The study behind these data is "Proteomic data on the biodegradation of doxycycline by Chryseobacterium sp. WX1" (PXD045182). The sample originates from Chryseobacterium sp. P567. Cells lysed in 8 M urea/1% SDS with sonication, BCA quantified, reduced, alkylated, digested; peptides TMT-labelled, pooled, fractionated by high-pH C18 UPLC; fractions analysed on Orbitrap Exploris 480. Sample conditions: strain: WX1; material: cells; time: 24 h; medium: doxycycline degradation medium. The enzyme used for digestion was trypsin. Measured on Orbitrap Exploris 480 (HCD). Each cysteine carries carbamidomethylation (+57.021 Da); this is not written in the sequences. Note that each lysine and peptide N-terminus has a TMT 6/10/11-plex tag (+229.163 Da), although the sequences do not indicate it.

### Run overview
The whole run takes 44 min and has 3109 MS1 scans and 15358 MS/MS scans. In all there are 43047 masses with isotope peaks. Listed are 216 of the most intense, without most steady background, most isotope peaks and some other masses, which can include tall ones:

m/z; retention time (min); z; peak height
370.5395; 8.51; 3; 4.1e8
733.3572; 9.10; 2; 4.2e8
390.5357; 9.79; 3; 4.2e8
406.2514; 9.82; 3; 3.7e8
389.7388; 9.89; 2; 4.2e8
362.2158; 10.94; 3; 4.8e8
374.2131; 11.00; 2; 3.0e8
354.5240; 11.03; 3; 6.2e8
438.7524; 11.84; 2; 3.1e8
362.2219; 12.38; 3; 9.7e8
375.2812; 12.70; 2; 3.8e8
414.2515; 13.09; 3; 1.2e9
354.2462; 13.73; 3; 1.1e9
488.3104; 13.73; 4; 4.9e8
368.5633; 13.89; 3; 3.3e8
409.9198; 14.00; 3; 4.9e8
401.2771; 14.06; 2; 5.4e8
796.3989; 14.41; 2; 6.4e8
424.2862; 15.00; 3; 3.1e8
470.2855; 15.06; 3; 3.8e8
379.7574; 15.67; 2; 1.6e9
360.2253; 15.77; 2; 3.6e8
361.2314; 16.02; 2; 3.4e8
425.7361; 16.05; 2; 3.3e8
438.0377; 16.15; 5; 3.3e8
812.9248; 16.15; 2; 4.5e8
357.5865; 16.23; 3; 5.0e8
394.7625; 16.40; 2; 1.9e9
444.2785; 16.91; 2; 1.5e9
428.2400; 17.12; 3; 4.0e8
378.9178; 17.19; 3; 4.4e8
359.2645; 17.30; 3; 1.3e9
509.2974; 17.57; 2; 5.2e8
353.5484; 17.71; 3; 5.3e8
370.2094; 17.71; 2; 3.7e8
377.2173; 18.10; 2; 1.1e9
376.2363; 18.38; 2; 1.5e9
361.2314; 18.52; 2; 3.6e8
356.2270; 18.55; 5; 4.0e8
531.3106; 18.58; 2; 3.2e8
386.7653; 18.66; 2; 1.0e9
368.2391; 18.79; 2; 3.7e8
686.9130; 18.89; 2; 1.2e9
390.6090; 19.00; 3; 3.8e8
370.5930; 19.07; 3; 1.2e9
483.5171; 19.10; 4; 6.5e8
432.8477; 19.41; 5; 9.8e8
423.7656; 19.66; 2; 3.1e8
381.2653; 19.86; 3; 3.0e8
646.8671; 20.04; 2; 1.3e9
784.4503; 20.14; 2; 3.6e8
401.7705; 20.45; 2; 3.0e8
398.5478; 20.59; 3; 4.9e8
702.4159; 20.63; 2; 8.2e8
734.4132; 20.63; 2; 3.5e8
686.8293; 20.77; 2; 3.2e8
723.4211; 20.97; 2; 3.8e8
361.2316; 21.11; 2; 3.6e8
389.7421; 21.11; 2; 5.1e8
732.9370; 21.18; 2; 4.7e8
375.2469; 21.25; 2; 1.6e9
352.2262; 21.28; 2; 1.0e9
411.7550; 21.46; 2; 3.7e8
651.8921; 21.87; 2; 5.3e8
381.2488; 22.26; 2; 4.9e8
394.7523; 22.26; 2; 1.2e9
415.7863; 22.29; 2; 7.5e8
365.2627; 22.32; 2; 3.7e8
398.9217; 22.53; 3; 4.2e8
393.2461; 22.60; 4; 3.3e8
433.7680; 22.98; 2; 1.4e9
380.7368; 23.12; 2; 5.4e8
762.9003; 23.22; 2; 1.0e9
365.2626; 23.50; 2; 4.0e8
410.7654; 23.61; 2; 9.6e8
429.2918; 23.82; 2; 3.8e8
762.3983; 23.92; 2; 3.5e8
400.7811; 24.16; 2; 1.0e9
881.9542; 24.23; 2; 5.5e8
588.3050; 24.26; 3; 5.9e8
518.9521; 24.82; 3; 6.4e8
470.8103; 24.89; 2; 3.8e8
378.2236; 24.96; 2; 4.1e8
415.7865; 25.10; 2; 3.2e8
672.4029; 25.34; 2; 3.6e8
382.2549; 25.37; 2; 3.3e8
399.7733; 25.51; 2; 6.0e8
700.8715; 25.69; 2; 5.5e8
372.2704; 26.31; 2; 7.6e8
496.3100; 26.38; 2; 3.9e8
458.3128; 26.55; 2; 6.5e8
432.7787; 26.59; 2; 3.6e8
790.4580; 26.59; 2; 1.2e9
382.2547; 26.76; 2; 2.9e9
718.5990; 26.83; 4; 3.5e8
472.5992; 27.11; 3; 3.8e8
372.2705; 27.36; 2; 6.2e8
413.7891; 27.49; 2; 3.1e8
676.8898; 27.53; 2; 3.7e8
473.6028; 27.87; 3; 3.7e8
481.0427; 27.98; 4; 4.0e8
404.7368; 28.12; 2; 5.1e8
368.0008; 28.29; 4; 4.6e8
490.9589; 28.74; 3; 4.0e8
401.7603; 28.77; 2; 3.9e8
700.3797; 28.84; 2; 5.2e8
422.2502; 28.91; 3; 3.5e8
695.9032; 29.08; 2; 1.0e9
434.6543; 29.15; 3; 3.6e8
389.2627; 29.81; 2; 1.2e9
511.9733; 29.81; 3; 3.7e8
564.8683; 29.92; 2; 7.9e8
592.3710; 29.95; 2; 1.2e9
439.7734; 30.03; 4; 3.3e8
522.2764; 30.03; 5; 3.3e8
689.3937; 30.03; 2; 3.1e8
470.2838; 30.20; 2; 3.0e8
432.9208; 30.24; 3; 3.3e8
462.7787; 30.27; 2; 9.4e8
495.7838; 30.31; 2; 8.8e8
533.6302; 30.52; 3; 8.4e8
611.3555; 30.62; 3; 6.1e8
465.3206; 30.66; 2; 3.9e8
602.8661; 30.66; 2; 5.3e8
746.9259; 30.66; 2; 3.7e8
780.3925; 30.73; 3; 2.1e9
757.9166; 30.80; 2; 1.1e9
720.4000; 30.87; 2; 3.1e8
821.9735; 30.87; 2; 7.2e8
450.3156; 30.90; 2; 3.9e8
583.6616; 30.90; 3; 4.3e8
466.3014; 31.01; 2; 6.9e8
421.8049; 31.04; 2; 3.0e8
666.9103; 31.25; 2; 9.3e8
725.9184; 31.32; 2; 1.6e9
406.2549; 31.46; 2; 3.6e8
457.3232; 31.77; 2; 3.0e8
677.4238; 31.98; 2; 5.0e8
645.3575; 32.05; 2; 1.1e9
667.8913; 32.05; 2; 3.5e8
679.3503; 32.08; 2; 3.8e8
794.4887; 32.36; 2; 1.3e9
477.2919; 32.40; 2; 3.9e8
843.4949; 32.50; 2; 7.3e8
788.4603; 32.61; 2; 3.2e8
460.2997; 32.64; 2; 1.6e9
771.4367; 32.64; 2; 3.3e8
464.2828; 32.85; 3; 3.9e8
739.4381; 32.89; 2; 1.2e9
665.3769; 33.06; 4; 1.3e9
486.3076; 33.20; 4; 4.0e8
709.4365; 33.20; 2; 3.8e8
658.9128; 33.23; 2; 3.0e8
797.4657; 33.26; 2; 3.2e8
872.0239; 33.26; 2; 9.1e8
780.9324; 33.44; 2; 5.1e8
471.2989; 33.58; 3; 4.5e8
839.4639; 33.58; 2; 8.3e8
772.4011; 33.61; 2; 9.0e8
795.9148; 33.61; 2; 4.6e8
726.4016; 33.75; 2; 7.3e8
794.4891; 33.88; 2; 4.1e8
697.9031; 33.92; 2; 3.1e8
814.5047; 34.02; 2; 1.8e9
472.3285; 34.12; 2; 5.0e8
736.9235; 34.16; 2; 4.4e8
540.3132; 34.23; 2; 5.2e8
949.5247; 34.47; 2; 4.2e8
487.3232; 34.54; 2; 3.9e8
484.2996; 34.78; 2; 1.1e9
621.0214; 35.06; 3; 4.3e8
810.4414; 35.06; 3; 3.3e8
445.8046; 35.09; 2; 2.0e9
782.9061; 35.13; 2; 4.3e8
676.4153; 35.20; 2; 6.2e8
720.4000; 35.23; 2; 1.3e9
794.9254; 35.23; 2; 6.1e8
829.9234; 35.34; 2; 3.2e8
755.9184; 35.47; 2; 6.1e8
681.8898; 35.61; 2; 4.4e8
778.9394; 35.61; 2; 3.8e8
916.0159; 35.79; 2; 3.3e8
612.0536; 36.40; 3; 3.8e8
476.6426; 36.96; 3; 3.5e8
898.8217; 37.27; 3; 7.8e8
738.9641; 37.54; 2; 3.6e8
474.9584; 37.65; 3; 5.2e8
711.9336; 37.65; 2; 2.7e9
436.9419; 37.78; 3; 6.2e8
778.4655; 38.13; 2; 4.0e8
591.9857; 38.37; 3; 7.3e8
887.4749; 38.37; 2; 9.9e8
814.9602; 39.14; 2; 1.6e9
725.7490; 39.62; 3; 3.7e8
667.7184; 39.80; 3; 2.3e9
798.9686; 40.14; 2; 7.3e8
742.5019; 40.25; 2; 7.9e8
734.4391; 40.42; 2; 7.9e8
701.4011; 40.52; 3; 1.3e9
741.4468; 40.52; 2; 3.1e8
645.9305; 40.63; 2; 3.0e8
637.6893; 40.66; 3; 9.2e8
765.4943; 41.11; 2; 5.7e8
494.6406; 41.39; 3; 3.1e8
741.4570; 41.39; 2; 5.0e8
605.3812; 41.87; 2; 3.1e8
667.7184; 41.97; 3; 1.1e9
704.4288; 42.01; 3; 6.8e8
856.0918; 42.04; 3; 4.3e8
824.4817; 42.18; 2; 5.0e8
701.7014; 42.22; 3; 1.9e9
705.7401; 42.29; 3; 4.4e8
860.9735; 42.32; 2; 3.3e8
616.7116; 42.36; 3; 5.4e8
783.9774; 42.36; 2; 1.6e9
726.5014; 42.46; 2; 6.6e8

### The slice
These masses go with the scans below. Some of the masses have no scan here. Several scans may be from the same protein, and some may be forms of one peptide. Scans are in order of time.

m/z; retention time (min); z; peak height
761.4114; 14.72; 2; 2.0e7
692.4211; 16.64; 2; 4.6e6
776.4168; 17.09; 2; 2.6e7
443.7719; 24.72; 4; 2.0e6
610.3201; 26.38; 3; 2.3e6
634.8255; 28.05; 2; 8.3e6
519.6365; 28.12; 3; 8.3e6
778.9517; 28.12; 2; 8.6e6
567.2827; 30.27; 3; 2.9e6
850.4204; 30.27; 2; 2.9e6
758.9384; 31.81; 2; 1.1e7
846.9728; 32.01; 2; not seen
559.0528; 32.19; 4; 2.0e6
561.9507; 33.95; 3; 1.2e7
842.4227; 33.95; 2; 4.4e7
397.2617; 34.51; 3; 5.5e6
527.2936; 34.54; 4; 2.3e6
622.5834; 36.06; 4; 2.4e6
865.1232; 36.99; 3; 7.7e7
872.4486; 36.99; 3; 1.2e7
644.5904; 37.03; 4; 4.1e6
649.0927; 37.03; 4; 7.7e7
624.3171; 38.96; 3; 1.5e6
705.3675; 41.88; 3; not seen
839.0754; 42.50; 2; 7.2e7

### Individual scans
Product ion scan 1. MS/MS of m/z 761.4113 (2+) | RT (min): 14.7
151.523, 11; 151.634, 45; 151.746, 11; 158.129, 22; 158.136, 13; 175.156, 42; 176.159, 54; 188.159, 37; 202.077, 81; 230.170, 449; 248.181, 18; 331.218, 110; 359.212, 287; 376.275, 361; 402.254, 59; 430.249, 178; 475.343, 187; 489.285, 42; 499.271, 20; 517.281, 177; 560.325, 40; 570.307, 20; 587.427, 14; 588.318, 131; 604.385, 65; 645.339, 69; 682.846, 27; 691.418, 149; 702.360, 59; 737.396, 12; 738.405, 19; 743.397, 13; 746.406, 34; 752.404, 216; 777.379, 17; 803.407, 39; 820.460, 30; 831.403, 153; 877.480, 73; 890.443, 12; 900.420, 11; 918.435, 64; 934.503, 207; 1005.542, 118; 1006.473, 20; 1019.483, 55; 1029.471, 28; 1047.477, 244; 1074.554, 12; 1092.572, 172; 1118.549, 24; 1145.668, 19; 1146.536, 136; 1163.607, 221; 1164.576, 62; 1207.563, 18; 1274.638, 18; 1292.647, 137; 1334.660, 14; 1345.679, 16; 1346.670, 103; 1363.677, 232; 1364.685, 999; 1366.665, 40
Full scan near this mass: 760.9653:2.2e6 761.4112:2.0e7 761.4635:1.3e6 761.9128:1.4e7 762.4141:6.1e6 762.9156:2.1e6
Peak annotations:
- y1+, 376.28
- y2+, 475.34
- y3+, 604.39
- y4+, 691.42
- y5+, 820.46
- y6+, 877.48
- y7+, 934.50
- y8+, 1005.54
- y9+, 1092.57
- y10+, 1163.61
- b1+, 359.21
- b2+, 430.25
- b3+, 517.28
- b4+, 588.32
- b5+, 645.34
- b6+, 702.36
- b7+, 831.40
- b8+, 918.44
- b9+, 1047.48
- b10+, 1146.54
- y9-H2O+, 1074.55
- b3-H2O+, 499.27
- b4-H2O+, 570.31
- b8-H2O+, 900.42
- b9-H2O+, 1029.47
- a1+, 331.22
- a2+, 402.25
- a3+, 489.29
- a4+, 560.33
- a7+, 803.41
- a8+, 890.44
- a9+, 1019.48
- a10+, 1118.55
- precursor-H2O++, 752.40
- tag ion, 230.17
Ranking: {"Q[+0.9840]ASAGGESEVK": 0.99}

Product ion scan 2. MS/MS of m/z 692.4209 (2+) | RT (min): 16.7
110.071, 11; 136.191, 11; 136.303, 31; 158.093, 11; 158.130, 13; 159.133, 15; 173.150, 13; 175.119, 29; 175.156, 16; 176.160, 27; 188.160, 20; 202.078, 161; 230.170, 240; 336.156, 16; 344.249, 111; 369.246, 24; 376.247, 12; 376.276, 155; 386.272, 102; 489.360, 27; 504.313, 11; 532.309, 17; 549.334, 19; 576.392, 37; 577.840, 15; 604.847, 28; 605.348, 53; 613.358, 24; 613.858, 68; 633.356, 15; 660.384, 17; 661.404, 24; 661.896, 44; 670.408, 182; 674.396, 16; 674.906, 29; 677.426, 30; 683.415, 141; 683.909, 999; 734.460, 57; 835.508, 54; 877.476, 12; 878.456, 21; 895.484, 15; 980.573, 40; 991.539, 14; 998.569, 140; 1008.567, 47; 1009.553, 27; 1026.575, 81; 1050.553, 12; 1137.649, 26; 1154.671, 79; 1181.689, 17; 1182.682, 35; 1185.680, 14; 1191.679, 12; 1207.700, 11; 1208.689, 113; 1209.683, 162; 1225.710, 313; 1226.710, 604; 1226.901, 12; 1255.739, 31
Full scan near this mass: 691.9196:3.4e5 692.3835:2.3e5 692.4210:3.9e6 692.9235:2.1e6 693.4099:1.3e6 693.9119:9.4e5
Peak annotations:
- y1+, 376.28
- y2+, 489.36
- y3+, 576.39
- y5+, 734.46
- y6+, 835.51
- y7+, 998.57
- b1+, 386.27
- b2+, 549.33
- b6+, 895.48
- b7+, 1008.57
- b2-NH3+, 532.31
- b3-NH3+, 633.36
- b6-H2O+, 877.48
- b6-NH3+, 878.46
- b7-NH3+, 991.54
- a7+, 980.57
- precursor-H2O++, 683.42
- precursor-NH3++, 683.91
- tag ion, 230.17
Ranking: {"RYTGTSLK": 0.95}

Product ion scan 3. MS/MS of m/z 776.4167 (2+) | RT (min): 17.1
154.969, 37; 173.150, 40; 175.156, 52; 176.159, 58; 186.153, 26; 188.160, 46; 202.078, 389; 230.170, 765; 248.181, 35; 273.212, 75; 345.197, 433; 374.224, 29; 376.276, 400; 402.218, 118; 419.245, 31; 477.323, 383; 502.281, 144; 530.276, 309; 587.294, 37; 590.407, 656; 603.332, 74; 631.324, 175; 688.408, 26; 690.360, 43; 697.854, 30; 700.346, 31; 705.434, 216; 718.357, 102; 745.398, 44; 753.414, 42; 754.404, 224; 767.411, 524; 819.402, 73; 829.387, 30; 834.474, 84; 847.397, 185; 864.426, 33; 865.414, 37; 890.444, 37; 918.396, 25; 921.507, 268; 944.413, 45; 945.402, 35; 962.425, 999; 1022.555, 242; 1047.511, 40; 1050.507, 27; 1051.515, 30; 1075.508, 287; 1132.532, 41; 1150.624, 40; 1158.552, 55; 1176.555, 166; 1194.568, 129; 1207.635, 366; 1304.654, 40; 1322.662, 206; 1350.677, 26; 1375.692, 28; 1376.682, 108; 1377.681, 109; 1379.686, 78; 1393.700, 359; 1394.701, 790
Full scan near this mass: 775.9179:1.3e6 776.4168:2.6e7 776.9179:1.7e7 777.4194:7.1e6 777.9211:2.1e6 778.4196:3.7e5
Peak annotations:
- y1+, 376.28
- y2+, 477.32
- y3+, 590.41
- y4+, 705.43
- y5+, 834.47
- y6+, 921.51
- y7+, 1022.56
- y8+, 1150.62
- y9+, 1207.64
- b1+, 345.20
- b2+, 402.22
- b3+, 530.28
- b4+, 631.32
- b5+, 718.36
- b6+, 847.40
- b7+, 962.43
- b8+, 1075.51
- b9+, 1176.56
- y4-NH3+, 688.41
- b5-H2O+, 700.35
- b6-H2O+, 829.39
- b7-H2O+, 944.41
- b7-NH3+, 945.40
- b9-H2O+, 1158.55
- a2+, 374.22
- a3+, 502.28
- a4+, 603.33
- a5+, 690.36
- a6+, 819.40
- a8+, 1047.51
- precursor-H2O++, 767.41
- tag ion, 230.17
Ranking: {"DGQTSEDITK": 0.99}

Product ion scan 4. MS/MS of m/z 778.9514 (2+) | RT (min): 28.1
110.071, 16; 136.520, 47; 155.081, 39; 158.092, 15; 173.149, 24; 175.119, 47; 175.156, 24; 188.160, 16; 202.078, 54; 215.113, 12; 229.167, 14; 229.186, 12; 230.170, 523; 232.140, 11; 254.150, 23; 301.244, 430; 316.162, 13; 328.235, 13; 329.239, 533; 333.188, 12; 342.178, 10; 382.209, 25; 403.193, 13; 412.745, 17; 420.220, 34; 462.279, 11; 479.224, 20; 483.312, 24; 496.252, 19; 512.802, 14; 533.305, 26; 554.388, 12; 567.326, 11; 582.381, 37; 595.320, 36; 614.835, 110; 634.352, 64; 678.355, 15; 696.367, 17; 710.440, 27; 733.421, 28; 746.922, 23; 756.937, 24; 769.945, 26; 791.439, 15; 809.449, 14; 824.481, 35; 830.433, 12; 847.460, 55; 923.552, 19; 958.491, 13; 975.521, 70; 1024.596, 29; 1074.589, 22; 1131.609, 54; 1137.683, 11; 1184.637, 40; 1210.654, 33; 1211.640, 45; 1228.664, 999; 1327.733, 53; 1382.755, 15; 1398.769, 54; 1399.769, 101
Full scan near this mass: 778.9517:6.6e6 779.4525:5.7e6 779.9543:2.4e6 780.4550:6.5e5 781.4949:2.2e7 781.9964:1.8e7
Peak annotations:
- y1+, 175.12
- y2+, 232.14
- y3+, 333.19
- y4+, 420.22
- y5+, 533.31
- y6+, 634.35
- y7+, 733.42
- y8+, 847.46
- y9+, 975.52
- y10+, 1074.59
- y11+, 1131.61
- y12+, 1228.66
- y12++, 614.84
- b1+, 329.24
- b3+, 483.31
- b4+, 582.38
- b5+, 710.44
- b6+, 824.48
- b7+, 923.55
- b8+, 1024.60
- b9+, 1137.68
- y1-NH3+, 158.09
- y2-NH3+, 215.11
- y3-NH3+, 316.16
- y4-NH3+, 403.19
- y8-NH3+, 830.43
- y9-NH3+, 958.49
- y12-H2O+, 1210.65
- y12-NH3+, 1211.64
- a1+, 301.24
- a4+, 554.39
- precursor-H2O++, 769.95
- int(PG), 155.08
- int(PGV), 254.15
- int(VQN), 342.18
- int(PGVQ), 382.21
- int(PGVQN), 496.25
- int(PGVQNV), 595.32
- tag ion, 230.17
Ranking: {"VPGVQNVTISTGR": 0.99}

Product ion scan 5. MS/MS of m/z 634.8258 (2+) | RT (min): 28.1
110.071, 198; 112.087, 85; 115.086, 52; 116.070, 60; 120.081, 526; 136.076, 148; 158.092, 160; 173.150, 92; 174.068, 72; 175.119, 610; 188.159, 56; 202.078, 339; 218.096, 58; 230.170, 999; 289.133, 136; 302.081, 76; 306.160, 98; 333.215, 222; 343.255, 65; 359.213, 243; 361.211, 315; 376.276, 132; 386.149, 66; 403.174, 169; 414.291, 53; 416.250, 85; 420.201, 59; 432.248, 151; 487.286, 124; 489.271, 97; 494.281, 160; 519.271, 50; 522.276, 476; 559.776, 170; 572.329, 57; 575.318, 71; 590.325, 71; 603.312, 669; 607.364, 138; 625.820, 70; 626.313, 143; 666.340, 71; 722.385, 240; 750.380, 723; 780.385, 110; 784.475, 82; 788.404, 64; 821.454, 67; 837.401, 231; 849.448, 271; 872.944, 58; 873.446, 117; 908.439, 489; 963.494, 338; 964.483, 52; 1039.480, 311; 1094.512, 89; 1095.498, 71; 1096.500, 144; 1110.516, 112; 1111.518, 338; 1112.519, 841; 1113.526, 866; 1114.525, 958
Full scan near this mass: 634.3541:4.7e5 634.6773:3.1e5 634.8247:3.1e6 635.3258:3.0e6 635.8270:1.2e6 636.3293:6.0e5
Peak annotations:
- y1+, 175.12
- y2+, 306.16
- y3+, 420.20
- y4+, 519.27
- y5+, 666.34
- y6+, 780.39
- y7+, 837.40
- y8+, 908.44
- b1+, 361.21
- b2+, 432.25
- b3+, 489.27
- b4+, 603.31
- b5+, 750.38
- b6+, 849.45
- b7+, 963.49
- y1-NH3+, 158.09
- y2-NH3+, 289.13
- y3-NH3+, 403.17
- a1+, 333.22
- a4+, 575.32
- a5+, 722.39
- a6+, 821.45
- precursor-H2O++, 625.82
- precursor-NH3++, 626.31
- imm. R-NH3, 112.09
- imm. F, 120.08
- tag ion, 230.17
Ranking: {"MAGNFVNMR": 0.99}

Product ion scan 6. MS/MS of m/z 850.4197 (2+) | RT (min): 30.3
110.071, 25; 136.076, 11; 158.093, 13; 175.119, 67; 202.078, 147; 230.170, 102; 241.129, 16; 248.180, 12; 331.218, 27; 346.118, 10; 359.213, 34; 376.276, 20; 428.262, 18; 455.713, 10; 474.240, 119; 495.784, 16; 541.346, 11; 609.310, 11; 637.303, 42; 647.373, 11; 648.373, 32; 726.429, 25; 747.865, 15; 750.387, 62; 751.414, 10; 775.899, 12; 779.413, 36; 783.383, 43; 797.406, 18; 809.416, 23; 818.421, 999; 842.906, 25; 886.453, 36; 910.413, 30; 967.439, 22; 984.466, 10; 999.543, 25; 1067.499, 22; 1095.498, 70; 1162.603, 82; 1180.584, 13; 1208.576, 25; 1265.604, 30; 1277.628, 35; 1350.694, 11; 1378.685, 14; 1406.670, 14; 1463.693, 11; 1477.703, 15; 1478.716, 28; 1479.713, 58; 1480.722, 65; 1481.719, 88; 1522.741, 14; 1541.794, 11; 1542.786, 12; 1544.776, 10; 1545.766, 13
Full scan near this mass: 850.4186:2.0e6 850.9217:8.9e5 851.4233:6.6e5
Peak annotations:
- y1+, 175.12
- b1+, 359.21
- b2+, 474.24
- b3+, 637.30
- b4+, 750.39
- b5+, 910.41
- b6+, 967.44
- b7+, 1095.50
- b8+, 1208.58
- b9+, 1265.60
- b10+, 1378.69
- y1-NH3+, 158.09
- y4-CH4SO+, 428.26
- y5-CH4SO+, 541.35
- y7-CH4SO+, 726.43
- y8-CH4SO+, 886.45
- y9-CH4SO+, 999.54
- y10-CH4SO+, 1162.60
- y11-CH4SO+, 1277.63
- a1+, 331.22
- a3+, 609.31
- a7+, 1067.50
- a8+, 1180.58
- a10+, 1350.69
- precursor-CH4SO++, 818.42
- int(CGQ), 346.12
- imm. Y, 136.08
- tag ion, 230.17
Ranking: {"EDYLCGQIGLM[+15.9949]R": 0.99}

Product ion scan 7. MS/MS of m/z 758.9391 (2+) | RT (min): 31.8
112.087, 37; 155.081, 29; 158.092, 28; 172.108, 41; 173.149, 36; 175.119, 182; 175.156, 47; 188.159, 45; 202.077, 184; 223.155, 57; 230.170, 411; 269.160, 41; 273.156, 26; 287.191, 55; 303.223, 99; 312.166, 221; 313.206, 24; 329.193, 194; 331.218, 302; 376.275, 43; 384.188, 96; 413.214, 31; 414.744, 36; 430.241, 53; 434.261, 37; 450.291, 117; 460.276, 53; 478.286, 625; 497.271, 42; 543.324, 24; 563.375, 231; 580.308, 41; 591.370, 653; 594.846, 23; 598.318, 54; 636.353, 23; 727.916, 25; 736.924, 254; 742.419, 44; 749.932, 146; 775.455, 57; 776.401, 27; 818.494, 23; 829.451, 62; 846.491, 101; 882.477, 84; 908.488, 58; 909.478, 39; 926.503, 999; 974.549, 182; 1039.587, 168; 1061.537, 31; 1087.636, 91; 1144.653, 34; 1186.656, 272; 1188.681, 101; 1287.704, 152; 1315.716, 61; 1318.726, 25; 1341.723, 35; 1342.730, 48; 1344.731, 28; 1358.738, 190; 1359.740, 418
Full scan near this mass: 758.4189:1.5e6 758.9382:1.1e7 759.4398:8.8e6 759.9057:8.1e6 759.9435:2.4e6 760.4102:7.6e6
Peak annotations:
- y1+, 175.12
- y3+, 329.19
- y4+, 430.24
- y5+, 543.32
- y7+, 742.42
- y8+, 829.45
- y9+, 926.50
- y10+, 1039.59
- y11+, 1186.66
- b1+, 331.22
- b2+, 478.29
- b3+, 591.37
- b5+, 775.46
- b6+, 846.49
- b7+, 974.55
- b8+, 1087.64
- b9+, 1188.68
- y1-NH3+, 158.09
- y3-NH3+, 312.17
- y4-NH3+, 413.21
- y9-H2O+, 908.49
- y9-NH3+, 909.48
- b2-H2O+, 460.28
- a1+, 303.22
- a2+, 450.29
- a3+, 563.38
- a6+, 818.49
- precursor-H2O++, 749.93
- int(PG), 155.08
- int(PSAQ), 384.19
- int(PSAQL), 497.27
- int(PSAQLT), 598.32
- imm. R-NH3, 112.09
- tag ion, 230.17
Ranking: {"TFIPSAQLTPGR": 0.99}

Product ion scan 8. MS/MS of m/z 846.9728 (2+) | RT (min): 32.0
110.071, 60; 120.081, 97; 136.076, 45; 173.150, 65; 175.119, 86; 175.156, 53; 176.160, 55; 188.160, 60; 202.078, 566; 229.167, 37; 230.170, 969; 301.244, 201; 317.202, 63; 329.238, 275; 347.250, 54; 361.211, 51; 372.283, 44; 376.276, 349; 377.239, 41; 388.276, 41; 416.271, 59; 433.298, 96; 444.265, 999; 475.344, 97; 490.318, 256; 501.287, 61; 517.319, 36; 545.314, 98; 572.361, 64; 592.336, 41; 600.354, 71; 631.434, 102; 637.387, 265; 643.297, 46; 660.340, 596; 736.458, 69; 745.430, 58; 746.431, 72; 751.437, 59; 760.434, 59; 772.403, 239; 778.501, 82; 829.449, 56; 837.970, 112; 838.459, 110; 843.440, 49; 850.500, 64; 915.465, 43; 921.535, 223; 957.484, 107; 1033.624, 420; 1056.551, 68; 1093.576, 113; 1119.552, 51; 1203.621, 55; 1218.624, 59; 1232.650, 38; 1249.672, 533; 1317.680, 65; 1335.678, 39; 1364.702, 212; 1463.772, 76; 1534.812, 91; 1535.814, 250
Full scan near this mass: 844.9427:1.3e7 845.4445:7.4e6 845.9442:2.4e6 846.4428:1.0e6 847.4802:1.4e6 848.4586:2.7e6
Peak annotations:
- y1+, 376.28
- y2+, 433.30
- y3+, 490.32
- y4+, 637.39
- y5+, 736.46
- y6+, 850.50
- y7+, 921.54
- y9+, 1093.58
- y11+, 1249.67
- y12+, 1364.70
- b1+, 329.24
- b2+, 444.27
- b3+, 501.29
- b4+, 600.35
- b6+, 772.40
- b7+, 843.44
- b8+, 957.48
- b9+, 1056.55
- b10+, 1203.62
- y11-NH3+, 1232.65
- a1+, 301.24
- a2+, 416.27
- a4+, 572.36
- precursor-H2O++, 837.97
- precursor-NH3++, 838.46
- imm. F, 120.08
- tag ion, 230.17
Ranking: {"VN[+0.9840]GVGDANVFGGK": 0.99}

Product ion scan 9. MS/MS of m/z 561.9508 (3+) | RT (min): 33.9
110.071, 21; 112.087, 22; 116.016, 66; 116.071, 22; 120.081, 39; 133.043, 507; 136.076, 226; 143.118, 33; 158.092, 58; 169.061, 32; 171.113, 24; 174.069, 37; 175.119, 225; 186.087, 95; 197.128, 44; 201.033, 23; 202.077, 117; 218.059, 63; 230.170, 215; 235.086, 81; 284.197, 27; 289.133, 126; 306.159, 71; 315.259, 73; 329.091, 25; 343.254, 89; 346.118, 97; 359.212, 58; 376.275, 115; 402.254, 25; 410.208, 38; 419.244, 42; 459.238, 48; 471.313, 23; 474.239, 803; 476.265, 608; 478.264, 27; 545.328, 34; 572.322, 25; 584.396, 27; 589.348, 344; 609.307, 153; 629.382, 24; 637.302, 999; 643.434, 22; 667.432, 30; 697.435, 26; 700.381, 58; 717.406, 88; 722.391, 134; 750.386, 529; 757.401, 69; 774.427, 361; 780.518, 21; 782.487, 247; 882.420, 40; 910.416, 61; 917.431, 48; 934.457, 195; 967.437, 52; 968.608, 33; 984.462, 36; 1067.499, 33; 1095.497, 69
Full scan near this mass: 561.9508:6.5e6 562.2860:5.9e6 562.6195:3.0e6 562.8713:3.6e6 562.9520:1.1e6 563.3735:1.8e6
Relative to scan 6, this peptide measures about 15.99 Da lighter. Recurring here: that scan's b1+, b2+, b3+, b4+, b5+, b6+, b7+ and y1+.
Peak annotations:
- y1+, 175.12
- y2+, 306.16
- y3+, 419.24
- y4+, 476.27
- y5+, 589.35
- y6+, 717.41
- y7+, 774.43
- y8+, 934.46
- b1+, 359.21
- b2+, 474.24
- b3+, 637.30
- b4+, 750.39
- b5+, 910.42
- b6+, 967.44
- b7+, 1095.50
- y1-NH3+, 158.09
- y2-NH3+, 289.13
- y4-NH3+, 459.24
- y5-NH3+, 572.32
- y6-NH3+, 700.38
- y7-NH3+, 757.40
- y8-NH3+, 917.43
- a3+, 609.31
- a4+, 722.39
- a5+, 882.42
- a7+, 1067.50
- int(IG-CO), 143.12
- int(IG), 171.11
- int(GQ), 186.09
- int(CG), 218.06
- int(IGL), 284.20
- int(CGQ), 346.12
- imm. R-NH3, 112.09
- imm. C(cam), 133.04
- imm. Y, 136.08
- tag ion, 230.17
Ranking: {"EDYLCGQIGLMR": 0.99}

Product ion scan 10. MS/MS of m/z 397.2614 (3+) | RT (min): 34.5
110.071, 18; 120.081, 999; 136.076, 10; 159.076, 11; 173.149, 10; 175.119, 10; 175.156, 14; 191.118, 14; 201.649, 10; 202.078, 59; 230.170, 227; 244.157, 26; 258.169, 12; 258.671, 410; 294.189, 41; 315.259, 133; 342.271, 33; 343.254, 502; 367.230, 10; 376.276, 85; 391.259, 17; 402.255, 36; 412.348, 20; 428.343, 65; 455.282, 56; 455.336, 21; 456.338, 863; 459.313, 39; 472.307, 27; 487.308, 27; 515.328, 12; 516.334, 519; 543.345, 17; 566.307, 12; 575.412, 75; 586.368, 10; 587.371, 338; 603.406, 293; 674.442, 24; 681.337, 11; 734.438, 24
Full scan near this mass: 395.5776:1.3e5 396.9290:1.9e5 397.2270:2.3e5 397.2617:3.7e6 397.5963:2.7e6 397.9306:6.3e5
Peak annotations:
- y1+, 376.28
- y2+, 459.31
- y3+, 516.33
- y3++, 258.67
- y4+, 587.37
- y4++, 294.19
- y5+, 734.44
- b1+, 343.25
- b2+, 456.34
- b3+, 603.41
- b4+, 674.44
- a1+, 315.26
- a2+, 428.34
- a3+, 575.41
- precursor-H2O+++, 391.26
- imm. F, 120.08
- tag ion, 230.17
Ranking: {"ILFAGT[-18.0106]K": 0.90}

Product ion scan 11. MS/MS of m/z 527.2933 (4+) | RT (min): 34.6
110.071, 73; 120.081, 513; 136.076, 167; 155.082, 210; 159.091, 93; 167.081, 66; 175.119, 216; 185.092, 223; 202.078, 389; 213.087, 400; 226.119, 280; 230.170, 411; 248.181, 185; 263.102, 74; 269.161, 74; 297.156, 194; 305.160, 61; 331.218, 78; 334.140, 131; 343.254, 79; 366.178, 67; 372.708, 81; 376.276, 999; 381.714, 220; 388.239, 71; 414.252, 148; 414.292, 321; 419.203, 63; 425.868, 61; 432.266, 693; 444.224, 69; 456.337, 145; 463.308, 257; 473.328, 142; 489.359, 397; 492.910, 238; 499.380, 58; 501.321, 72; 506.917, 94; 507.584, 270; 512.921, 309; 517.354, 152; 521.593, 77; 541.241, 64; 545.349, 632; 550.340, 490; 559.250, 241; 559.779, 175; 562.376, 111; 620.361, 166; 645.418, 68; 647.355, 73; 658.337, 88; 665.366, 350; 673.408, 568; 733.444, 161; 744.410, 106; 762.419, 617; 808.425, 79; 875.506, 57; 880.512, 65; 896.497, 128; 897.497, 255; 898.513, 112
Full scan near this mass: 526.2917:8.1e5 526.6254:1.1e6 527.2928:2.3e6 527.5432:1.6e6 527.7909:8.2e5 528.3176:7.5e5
Peak annotations:
- y1+, 376.28
- y2+, 463.31
- y3+, 550.34
- y4+, 665.37
- y5+, 762.42
- y5++, 381.71
- y6+, 875.51
- b1+, 331.22
- b2+, 432.27
- b3+, 545.35
- b4+, 673.41
- b7+, 898.51
- y4-H2O+, 647.36
- y5-H2O+, 744.41
- y5-H2O++, 372.71
- b2-H2O+, 414.25
- b7-H2O+, 880.51
- a3+, 517.35
- a4+, 645.42
- int(PG), 155.08
- int(PD-CO), 185.09
- int(PD), 213.09
- int(QP), 226.12
- int(FD), 263.10
- int(PGAA), 297.16
- int(AFD), 334.14
- int(PGAAF), 444.22
- int(PGAAFD), 559.25
- imm. F, 120.08
- tag ion, 230.17
Ranking: {"TTIQPGAAFDLPDSSK": 0.99}

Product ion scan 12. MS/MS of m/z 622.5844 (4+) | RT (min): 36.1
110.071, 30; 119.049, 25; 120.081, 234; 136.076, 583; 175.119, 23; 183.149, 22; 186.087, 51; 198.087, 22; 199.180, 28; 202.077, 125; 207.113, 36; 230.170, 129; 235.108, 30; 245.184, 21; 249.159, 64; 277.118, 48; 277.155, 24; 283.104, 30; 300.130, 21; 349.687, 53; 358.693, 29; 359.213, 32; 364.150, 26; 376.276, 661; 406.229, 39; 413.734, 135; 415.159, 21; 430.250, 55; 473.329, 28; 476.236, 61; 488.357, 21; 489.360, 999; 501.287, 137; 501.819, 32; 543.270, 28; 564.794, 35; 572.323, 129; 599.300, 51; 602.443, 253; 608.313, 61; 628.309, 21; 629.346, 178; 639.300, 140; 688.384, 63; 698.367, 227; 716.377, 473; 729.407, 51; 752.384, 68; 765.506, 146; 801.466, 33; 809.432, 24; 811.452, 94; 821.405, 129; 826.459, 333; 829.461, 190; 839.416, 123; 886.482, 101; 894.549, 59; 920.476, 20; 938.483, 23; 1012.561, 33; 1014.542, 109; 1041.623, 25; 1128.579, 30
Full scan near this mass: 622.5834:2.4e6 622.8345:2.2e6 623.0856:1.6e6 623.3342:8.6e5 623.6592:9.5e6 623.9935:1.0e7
Peak annotations:
- y1+, 376.28
- y2+, 489.36
- y2++, 245.18
- y3+, 602.44
- y4+, 765.51
- y5+, 894.55
- y6+, 1041.62
- b1+, 359.21
- b2+, 430.25
- b3+, 501.29
- b4+, 572.32
- b5+, 629.35
- b6+, 716.38
- b7+, 829.46
- b8+, 886.48
- b9+, 1014.54
- b10+, 1128.58
- b6-H2O+, 698.37
- b7-H2O+, 811.45
- a6+, 688.38
- a7+, 801.47
- int(GQ), 186.09
- int(SF-CO), 207.11
- int(SF), 235.11
- int(YI-CO), 249.16
- int(FE), 277.12
- int(YI), 277.16
- int(GQN), 300.13
- int(SFE), 364.15
- imm. F, 120.08
- imm. Y, 136.08
- tag ion, 230.17
Ranking: {"EAAAGSIGQNSGSSFEYIIK": 0.99}

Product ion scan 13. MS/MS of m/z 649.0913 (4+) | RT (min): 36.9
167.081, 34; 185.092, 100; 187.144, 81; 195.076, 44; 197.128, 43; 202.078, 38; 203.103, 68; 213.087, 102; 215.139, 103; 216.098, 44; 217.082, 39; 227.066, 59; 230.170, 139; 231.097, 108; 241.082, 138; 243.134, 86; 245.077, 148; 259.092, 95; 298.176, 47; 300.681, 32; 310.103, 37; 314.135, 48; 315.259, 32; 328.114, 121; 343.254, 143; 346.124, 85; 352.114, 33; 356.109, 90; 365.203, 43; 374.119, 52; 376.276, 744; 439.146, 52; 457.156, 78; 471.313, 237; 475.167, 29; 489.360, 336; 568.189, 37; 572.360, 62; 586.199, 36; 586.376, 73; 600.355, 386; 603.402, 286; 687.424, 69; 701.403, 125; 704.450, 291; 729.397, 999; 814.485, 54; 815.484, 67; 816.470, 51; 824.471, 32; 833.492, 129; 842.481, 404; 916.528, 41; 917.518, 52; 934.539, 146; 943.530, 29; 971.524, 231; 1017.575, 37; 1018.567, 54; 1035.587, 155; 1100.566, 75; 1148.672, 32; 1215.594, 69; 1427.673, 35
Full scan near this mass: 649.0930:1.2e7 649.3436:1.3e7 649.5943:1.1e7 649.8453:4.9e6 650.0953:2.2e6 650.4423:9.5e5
Peak annotations:
- y1+, 376.28
- y2+, 489.36
- y3+, 603.40
- y4+, 704.45
- y5+, 833.49
- y6+, 934.54
- y7+, 1035.59
- y8+, 1148.67
- b1+, 343.25
- b2+, 471.31
- b3+, 600.36
- b4+, 729.40
- b5+, 842.48
- b6+, 971.52
- b7+, 1100.57
- b8+, 1215.59
- y3-NH3+, 586.38
- y4-NH3+, 687.42
- y5-H2O+, 815.48
- y5-NH3+, 816.47
- y6-H2O+, 916.53
- y6-NH3+, 917.52
- y7-H2O+, 1017.58
- y7-NH3+, 1018.57
- b5-H2O+, 824.47
- b10-H2O+, 1427.67
- a1+, 315.26
- a3+, 572.36
- a4+, 701.40
- a5+, 814.49
- a6+, 943.53
- int(TT-H2O), 185.09
- int(TL-CO), 187.14
- int(TL-H2O), 197.13
- int(TT), 203.10
- int(ET-H2O), 213.09
- int(TL), 215.14
- int(TN), 216.10
- int(ED-CO), 217.08
- int(ED-H2O), 227.07
- int(ET), 231.10
- int(EE-H2O), 241.08
- int(EL), 243.13
- int(ED), 245.08
- int(EE), 259.09
- int(DET-H2O), 328.11
- int(DET), 346.12
- int(EED-H2O), 356.11
- int(EED), 374.12
- int(EDET), 475.17
- tag ion, 230.17
Ranking: {"LQEELEEDETLTTETNLK": 0.99}

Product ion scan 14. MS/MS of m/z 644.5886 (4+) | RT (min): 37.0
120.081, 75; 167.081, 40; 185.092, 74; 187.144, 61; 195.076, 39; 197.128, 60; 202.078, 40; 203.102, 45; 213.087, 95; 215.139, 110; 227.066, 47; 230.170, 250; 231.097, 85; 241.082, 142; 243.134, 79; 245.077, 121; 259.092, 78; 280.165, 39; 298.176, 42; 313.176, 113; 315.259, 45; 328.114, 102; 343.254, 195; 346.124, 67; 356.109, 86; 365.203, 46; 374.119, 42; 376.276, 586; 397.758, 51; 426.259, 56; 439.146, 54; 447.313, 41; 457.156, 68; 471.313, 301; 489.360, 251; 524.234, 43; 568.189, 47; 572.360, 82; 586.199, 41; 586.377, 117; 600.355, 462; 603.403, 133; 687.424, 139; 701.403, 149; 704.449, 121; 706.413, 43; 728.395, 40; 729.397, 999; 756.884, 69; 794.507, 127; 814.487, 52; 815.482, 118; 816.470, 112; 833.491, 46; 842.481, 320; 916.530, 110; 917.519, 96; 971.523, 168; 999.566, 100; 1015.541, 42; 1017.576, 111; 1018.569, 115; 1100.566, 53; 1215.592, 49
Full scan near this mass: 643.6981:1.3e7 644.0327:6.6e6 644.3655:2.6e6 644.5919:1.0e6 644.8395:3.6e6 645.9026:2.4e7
Relative to scan 13, this peptide measures about 18.01 Da lighter. Shared peaks include that scan's b6+, b7+, b8+, y1+, y2+, y3+, y4+ and y5+. Moved by the same mass: that scan's y6+ to 916.53, y7+ to 1017.58.
Peak annotations:
- y1+, 376.28
- y2+, 489.36
- y3+, 603.40
- y4+, 704.45
- y5+, 833.49
- y6+, 916.53
- y7+, 1017.58
- b1+, 343.25
- b2+, 471.31
- b3+, 600.36
- b4+, 729.40
- b5+, 842.48
- b6+, 971.52
- b7+, 1100.57
- b8+, 1215.59
- y3-NH3+, 586.38
- y4-NH3+, 687.42
- y5-H2O+, 815.48
- y5-NH3+, 816.47
- y7-H2O+, 999.57
- a1+, 315.26
- a3+, 572.36
- a4+, 701.40
- a5+, 814.49
- int(TT[-18.0106]-H2O), 167.08
- int(TT[-18.0106]), 185.09
- int(TL-CO), 187.14
- int(T[-18.0106]E-H2O), 195.08
- int(TL-H2O), 197.13
- int(ET-CO), 203.10
- int(T[-18.0106]E), 213.09
- int(TL), 215.14
- int(ED-H2O), 227.07
- int(ET), 231.10
- int(EE-H2O), 241.08
- int(EL), 243.13
- int(ED), 245.08
- int(EE), 259.09
- int(LTT[-18.0106]-H2O), 280.17
- int(LTT[-18.0106]), 298.18
- int(DET-H2O), 328.11
- int(DET), 346.12
- int(EED-H2O), 356.11
- int(EED), 374.12
- tag ion, 230.17
Ranking: {"LQEELEEDETLTT[-18.0106]ETNLK": 0.70, "LQEELEEDETLT[-18.0106]TETNLK": 0.15}
Localization is not certain.

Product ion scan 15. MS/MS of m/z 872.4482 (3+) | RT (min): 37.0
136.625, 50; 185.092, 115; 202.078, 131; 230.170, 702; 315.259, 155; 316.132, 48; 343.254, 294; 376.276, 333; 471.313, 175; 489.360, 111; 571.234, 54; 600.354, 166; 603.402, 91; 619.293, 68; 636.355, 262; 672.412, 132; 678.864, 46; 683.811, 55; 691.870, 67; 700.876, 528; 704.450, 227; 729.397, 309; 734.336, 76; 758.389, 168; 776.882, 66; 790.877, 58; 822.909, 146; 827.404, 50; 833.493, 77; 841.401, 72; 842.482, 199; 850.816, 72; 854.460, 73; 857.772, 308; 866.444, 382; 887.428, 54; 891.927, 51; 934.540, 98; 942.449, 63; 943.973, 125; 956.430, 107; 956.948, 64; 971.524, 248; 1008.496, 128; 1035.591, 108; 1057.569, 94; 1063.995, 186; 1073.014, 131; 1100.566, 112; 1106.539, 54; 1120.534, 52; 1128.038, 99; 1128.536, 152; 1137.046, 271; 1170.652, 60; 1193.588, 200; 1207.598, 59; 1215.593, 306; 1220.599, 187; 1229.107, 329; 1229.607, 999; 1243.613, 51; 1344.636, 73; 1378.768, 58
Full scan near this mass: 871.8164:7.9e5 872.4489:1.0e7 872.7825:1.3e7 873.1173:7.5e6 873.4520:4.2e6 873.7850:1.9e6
Peak annotations: nothing assigned
Ranking: no reliable match

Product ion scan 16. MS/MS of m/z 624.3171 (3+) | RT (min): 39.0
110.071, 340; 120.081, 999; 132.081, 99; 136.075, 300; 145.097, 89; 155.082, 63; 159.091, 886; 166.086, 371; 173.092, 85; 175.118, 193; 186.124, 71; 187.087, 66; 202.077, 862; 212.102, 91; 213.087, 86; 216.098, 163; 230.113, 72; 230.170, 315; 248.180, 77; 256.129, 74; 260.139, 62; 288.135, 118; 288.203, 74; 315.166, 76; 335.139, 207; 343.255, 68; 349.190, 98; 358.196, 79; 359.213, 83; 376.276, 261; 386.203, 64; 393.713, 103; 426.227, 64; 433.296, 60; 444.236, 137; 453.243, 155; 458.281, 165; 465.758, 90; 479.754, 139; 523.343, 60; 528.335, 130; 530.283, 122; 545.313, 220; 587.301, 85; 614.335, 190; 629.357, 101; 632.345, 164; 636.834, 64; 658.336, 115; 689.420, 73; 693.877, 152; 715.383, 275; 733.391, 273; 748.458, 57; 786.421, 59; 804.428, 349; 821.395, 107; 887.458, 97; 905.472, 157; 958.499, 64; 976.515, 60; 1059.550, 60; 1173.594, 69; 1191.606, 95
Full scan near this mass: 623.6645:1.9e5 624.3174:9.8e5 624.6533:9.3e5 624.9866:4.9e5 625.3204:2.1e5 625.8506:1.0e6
Peak annotations:
- y1+, 166.09
- b1+, 359.21
- b2+, 458.28
- b3+, 545.31
- b4+, 632.35
- b5+, 733.39
- b6+, 804.43
- b7+, 905.47
- b8+, 976.52
- b10+, 1191.61
- b4-H2O+, 614.34
- b5-H2O+, 715.38
- b6-H2O+, 786.42
- b8-H2O+, 958.50
- b9-H2O+, 1059.55
- b10-H2O+, 1173.59
- int(TA-CO), 145.10
- int(TA-H2O), 155.08
- int(TA), 173.09
- int(QT-H2O), 212.10
- int(TN), 216.10
- int(QT), 230.11
- int(TW-CO), 260.14
- int(TW), 288.14
- int(TNV), 315.17
- int(ATNV), 386.20
- imm. F, 120.08
- imm. W, 159.09
- tag ion, 230.17
Ranking: {"EVSSTATATNVQTWF": 0.99}

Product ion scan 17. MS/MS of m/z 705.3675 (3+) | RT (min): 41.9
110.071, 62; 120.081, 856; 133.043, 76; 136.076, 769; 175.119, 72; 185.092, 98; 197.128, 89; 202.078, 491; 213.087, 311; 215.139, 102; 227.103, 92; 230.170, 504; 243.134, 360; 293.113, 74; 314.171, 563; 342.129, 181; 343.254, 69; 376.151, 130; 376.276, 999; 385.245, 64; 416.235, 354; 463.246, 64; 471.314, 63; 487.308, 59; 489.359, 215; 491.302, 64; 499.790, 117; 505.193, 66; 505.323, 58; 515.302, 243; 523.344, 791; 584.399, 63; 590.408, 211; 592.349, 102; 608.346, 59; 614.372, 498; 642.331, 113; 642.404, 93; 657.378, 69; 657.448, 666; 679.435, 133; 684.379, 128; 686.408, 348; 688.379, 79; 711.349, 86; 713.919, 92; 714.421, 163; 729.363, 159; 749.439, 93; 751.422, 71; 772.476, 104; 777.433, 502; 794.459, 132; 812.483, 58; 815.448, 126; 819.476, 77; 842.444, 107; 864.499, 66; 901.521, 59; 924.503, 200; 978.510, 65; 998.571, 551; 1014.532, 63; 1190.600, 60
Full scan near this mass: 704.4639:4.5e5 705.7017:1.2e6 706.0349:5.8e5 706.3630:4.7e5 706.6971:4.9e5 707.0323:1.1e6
Peak annotations:
- y1+, 376.28
- y2+, 523.34
- y3+, 686.41
- y4+, 815.45
- y5+, 978.51
- y7+, 1190.60
- b2+, 416.24
- b3+, 515.30
- b4+, 614.37
- b5+, 777.43
- b6+, 924.50
- a3+, 487.31
- a5+, 749.44
- int(PD-CO), 185.09
- int(PD), 213.09
- int(YE), 293.11
- int(DVV), 314.17
- int(PDY), 376.15
- int(PDYE), 505.19
- imm. F, 120.08
- imm. Y, 136.08
- tag ion, 230.17
Ranking: {"ADVVYFPDYEYFK": 0.99}

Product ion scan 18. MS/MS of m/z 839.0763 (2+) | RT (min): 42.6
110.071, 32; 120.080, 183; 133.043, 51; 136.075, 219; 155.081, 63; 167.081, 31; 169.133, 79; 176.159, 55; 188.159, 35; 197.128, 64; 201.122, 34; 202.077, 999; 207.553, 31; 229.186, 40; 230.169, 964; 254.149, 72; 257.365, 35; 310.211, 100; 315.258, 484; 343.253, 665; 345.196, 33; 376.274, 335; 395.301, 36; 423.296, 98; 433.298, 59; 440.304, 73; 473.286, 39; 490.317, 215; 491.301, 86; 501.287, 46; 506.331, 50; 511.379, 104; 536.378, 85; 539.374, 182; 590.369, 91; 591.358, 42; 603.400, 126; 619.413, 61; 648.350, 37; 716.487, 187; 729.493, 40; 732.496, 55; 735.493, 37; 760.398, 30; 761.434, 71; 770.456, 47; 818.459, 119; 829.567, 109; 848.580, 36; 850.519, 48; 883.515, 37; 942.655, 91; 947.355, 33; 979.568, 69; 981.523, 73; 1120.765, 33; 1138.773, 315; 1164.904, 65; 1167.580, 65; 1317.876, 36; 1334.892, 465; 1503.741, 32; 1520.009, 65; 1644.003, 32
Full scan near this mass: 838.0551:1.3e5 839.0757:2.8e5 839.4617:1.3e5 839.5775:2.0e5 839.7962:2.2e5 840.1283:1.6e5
Peak annotations:
- y1+, 376.27
- y2+, 490.32
- y3+, 603.40
- y4+, 716.49
- y5+, 829.57
- y6+, 942.66
- y8+, 1138.77
- y10+, 1334.89
- b1+, 343.25
- b2+, 440.30
- b3+, 539.37
- b5+, 735.49
- b6+, 848.58
- y2-NH3+, 473.29
- y10-NH3+, 1317.88
- a1+, 315.26
- a3+, 511.38
- int(PV-CO), 169.13
- int(PV), 197.13
- int(PVL), 310.21
- int(PVLL), 423.30
- int(PVPVL), 506.33
- int(PVLLL), 536.38
- int(PVPVLL), 619.41
- tag ion, 230.17
Ranking: {"IPVPVLLLLNK": 0.99}

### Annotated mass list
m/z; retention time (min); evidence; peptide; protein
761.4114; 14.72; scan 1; Q[+0.9840]ASAGGESEVK; rpsR
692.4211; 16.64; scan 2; RYTGTSLK; rpsR
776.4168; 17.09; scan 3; DGQTSEDITK; Efflux RND transporter permease subunit (A0A411DTR5)
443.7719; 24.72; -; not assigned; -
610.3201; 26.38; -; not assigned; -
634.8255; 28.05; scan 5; MAGNFVNMR; DinB family protein (A0A411DM56)
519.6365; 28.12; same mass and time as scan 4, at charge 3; VPGVQNVTISTGR; Efflux RND transporter permease subunit (A0A411DTR5)
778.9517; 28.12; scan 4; VPGVQNVTISTGR; Efflux RND transporter permease subunit (A0A411DTR5)
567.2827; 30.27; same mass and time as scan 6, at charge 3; EDYLCGQIGLM[+15.9949]R; DinB family protein (A0A411DM56)
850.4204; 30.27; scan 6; EDYLCGQIGLM[+15.9949]R; DinB family protein (A0A411DM56)
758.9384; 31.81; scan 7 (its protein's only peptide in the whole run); TFIPSAQLTPGR; cphA (rests on one peptide)
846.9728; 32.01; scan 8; VN[+0.9840]GVGDANVFGGK; Efflux RND transporter permease subunit (A0A411DTR5)
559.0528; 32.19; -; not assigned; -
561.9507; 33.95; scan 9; EDYLCGQIGLMR; DinB family protein (A0A411DM56)
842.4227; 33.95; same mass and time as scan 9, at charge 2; EDYLCGQIGLMR; DinB family protein (A0A411DM56)
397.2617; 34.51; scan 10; ILFAGT[-18.0106]K; Amidohydrolase (A0AAD1DU10)
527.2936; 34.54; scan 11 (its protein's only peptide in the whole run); TTIQPGAAFDLPDSSK; Replicative DNA helicase (A0A0N1KU33) (rests on one peptide)
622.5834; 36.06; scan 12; EAAAGSIGQNSGSSFEYIIK; Efflux RND transporter permease subunit (A0A411DTR5)
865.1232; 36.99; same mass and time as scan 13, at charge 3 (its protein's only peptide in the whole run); LQEELEEDETLTTETNLK; Acyl carrier protein (A0A411DR65) (rests on one peptide)
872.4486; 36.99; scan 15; not assigned; -
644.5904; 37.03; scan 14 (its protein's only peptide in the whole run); LQEELEEDETLTT[-18.0106]ETNLK (site uncertain); Acyl carrier protein (A0A411DR65) (rests on one peptide)
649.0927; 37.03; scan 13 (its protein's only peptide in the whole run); LQEELEEDETLTTETNLK; Acyl carrier protein (A0A411DR65) (rests on one peptide)
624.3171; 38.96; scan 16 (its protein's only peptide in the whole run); EVSSTATATNVQTWF; Uncharacterized protein (A0A411DSN5) (rests on one peptide)
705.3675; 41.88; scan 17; ADVVYFPDYEYFK; Amidohydrolase (A0AAD1DU10)
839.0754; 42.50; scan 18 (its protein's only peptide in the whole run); IPVPVLLLLNK; era (rests on one peptide)

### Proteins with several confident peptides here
- Scans 1 and 2: 2 peptides of Small ribosomal subunit protein bS18 (rpsR, A0A1Z3W0Y0, Chryseobacterium indologenes). These scans cover residues 9-19 and 67-74 of its 100 residues.
- Scans 3, 4, 8 and 12: 4 peptides of Efflux RND transporter permease subunit (EU348_22145, A0A411DTR5, Chryseobacterium indologenes). These scans cover residues 169-181, 214-233, 603-615 and 641-650 of its 1048 residues.
- Scans 5, 6 and 9: 2 peptides of DinB family protein (EU348_09760, A0A411DM56, Chryseobacterium indologenes). These scans cover residues 49-57 and 145-156 of its 174 residues.
- Scans 10 and 17: 2 peptides of Amidohydrolase (EG352_02010, A0AAD1DU10, Chryseobacterium indologenes). These scans cover residues 55-61 and 284-296 of its 573 residues.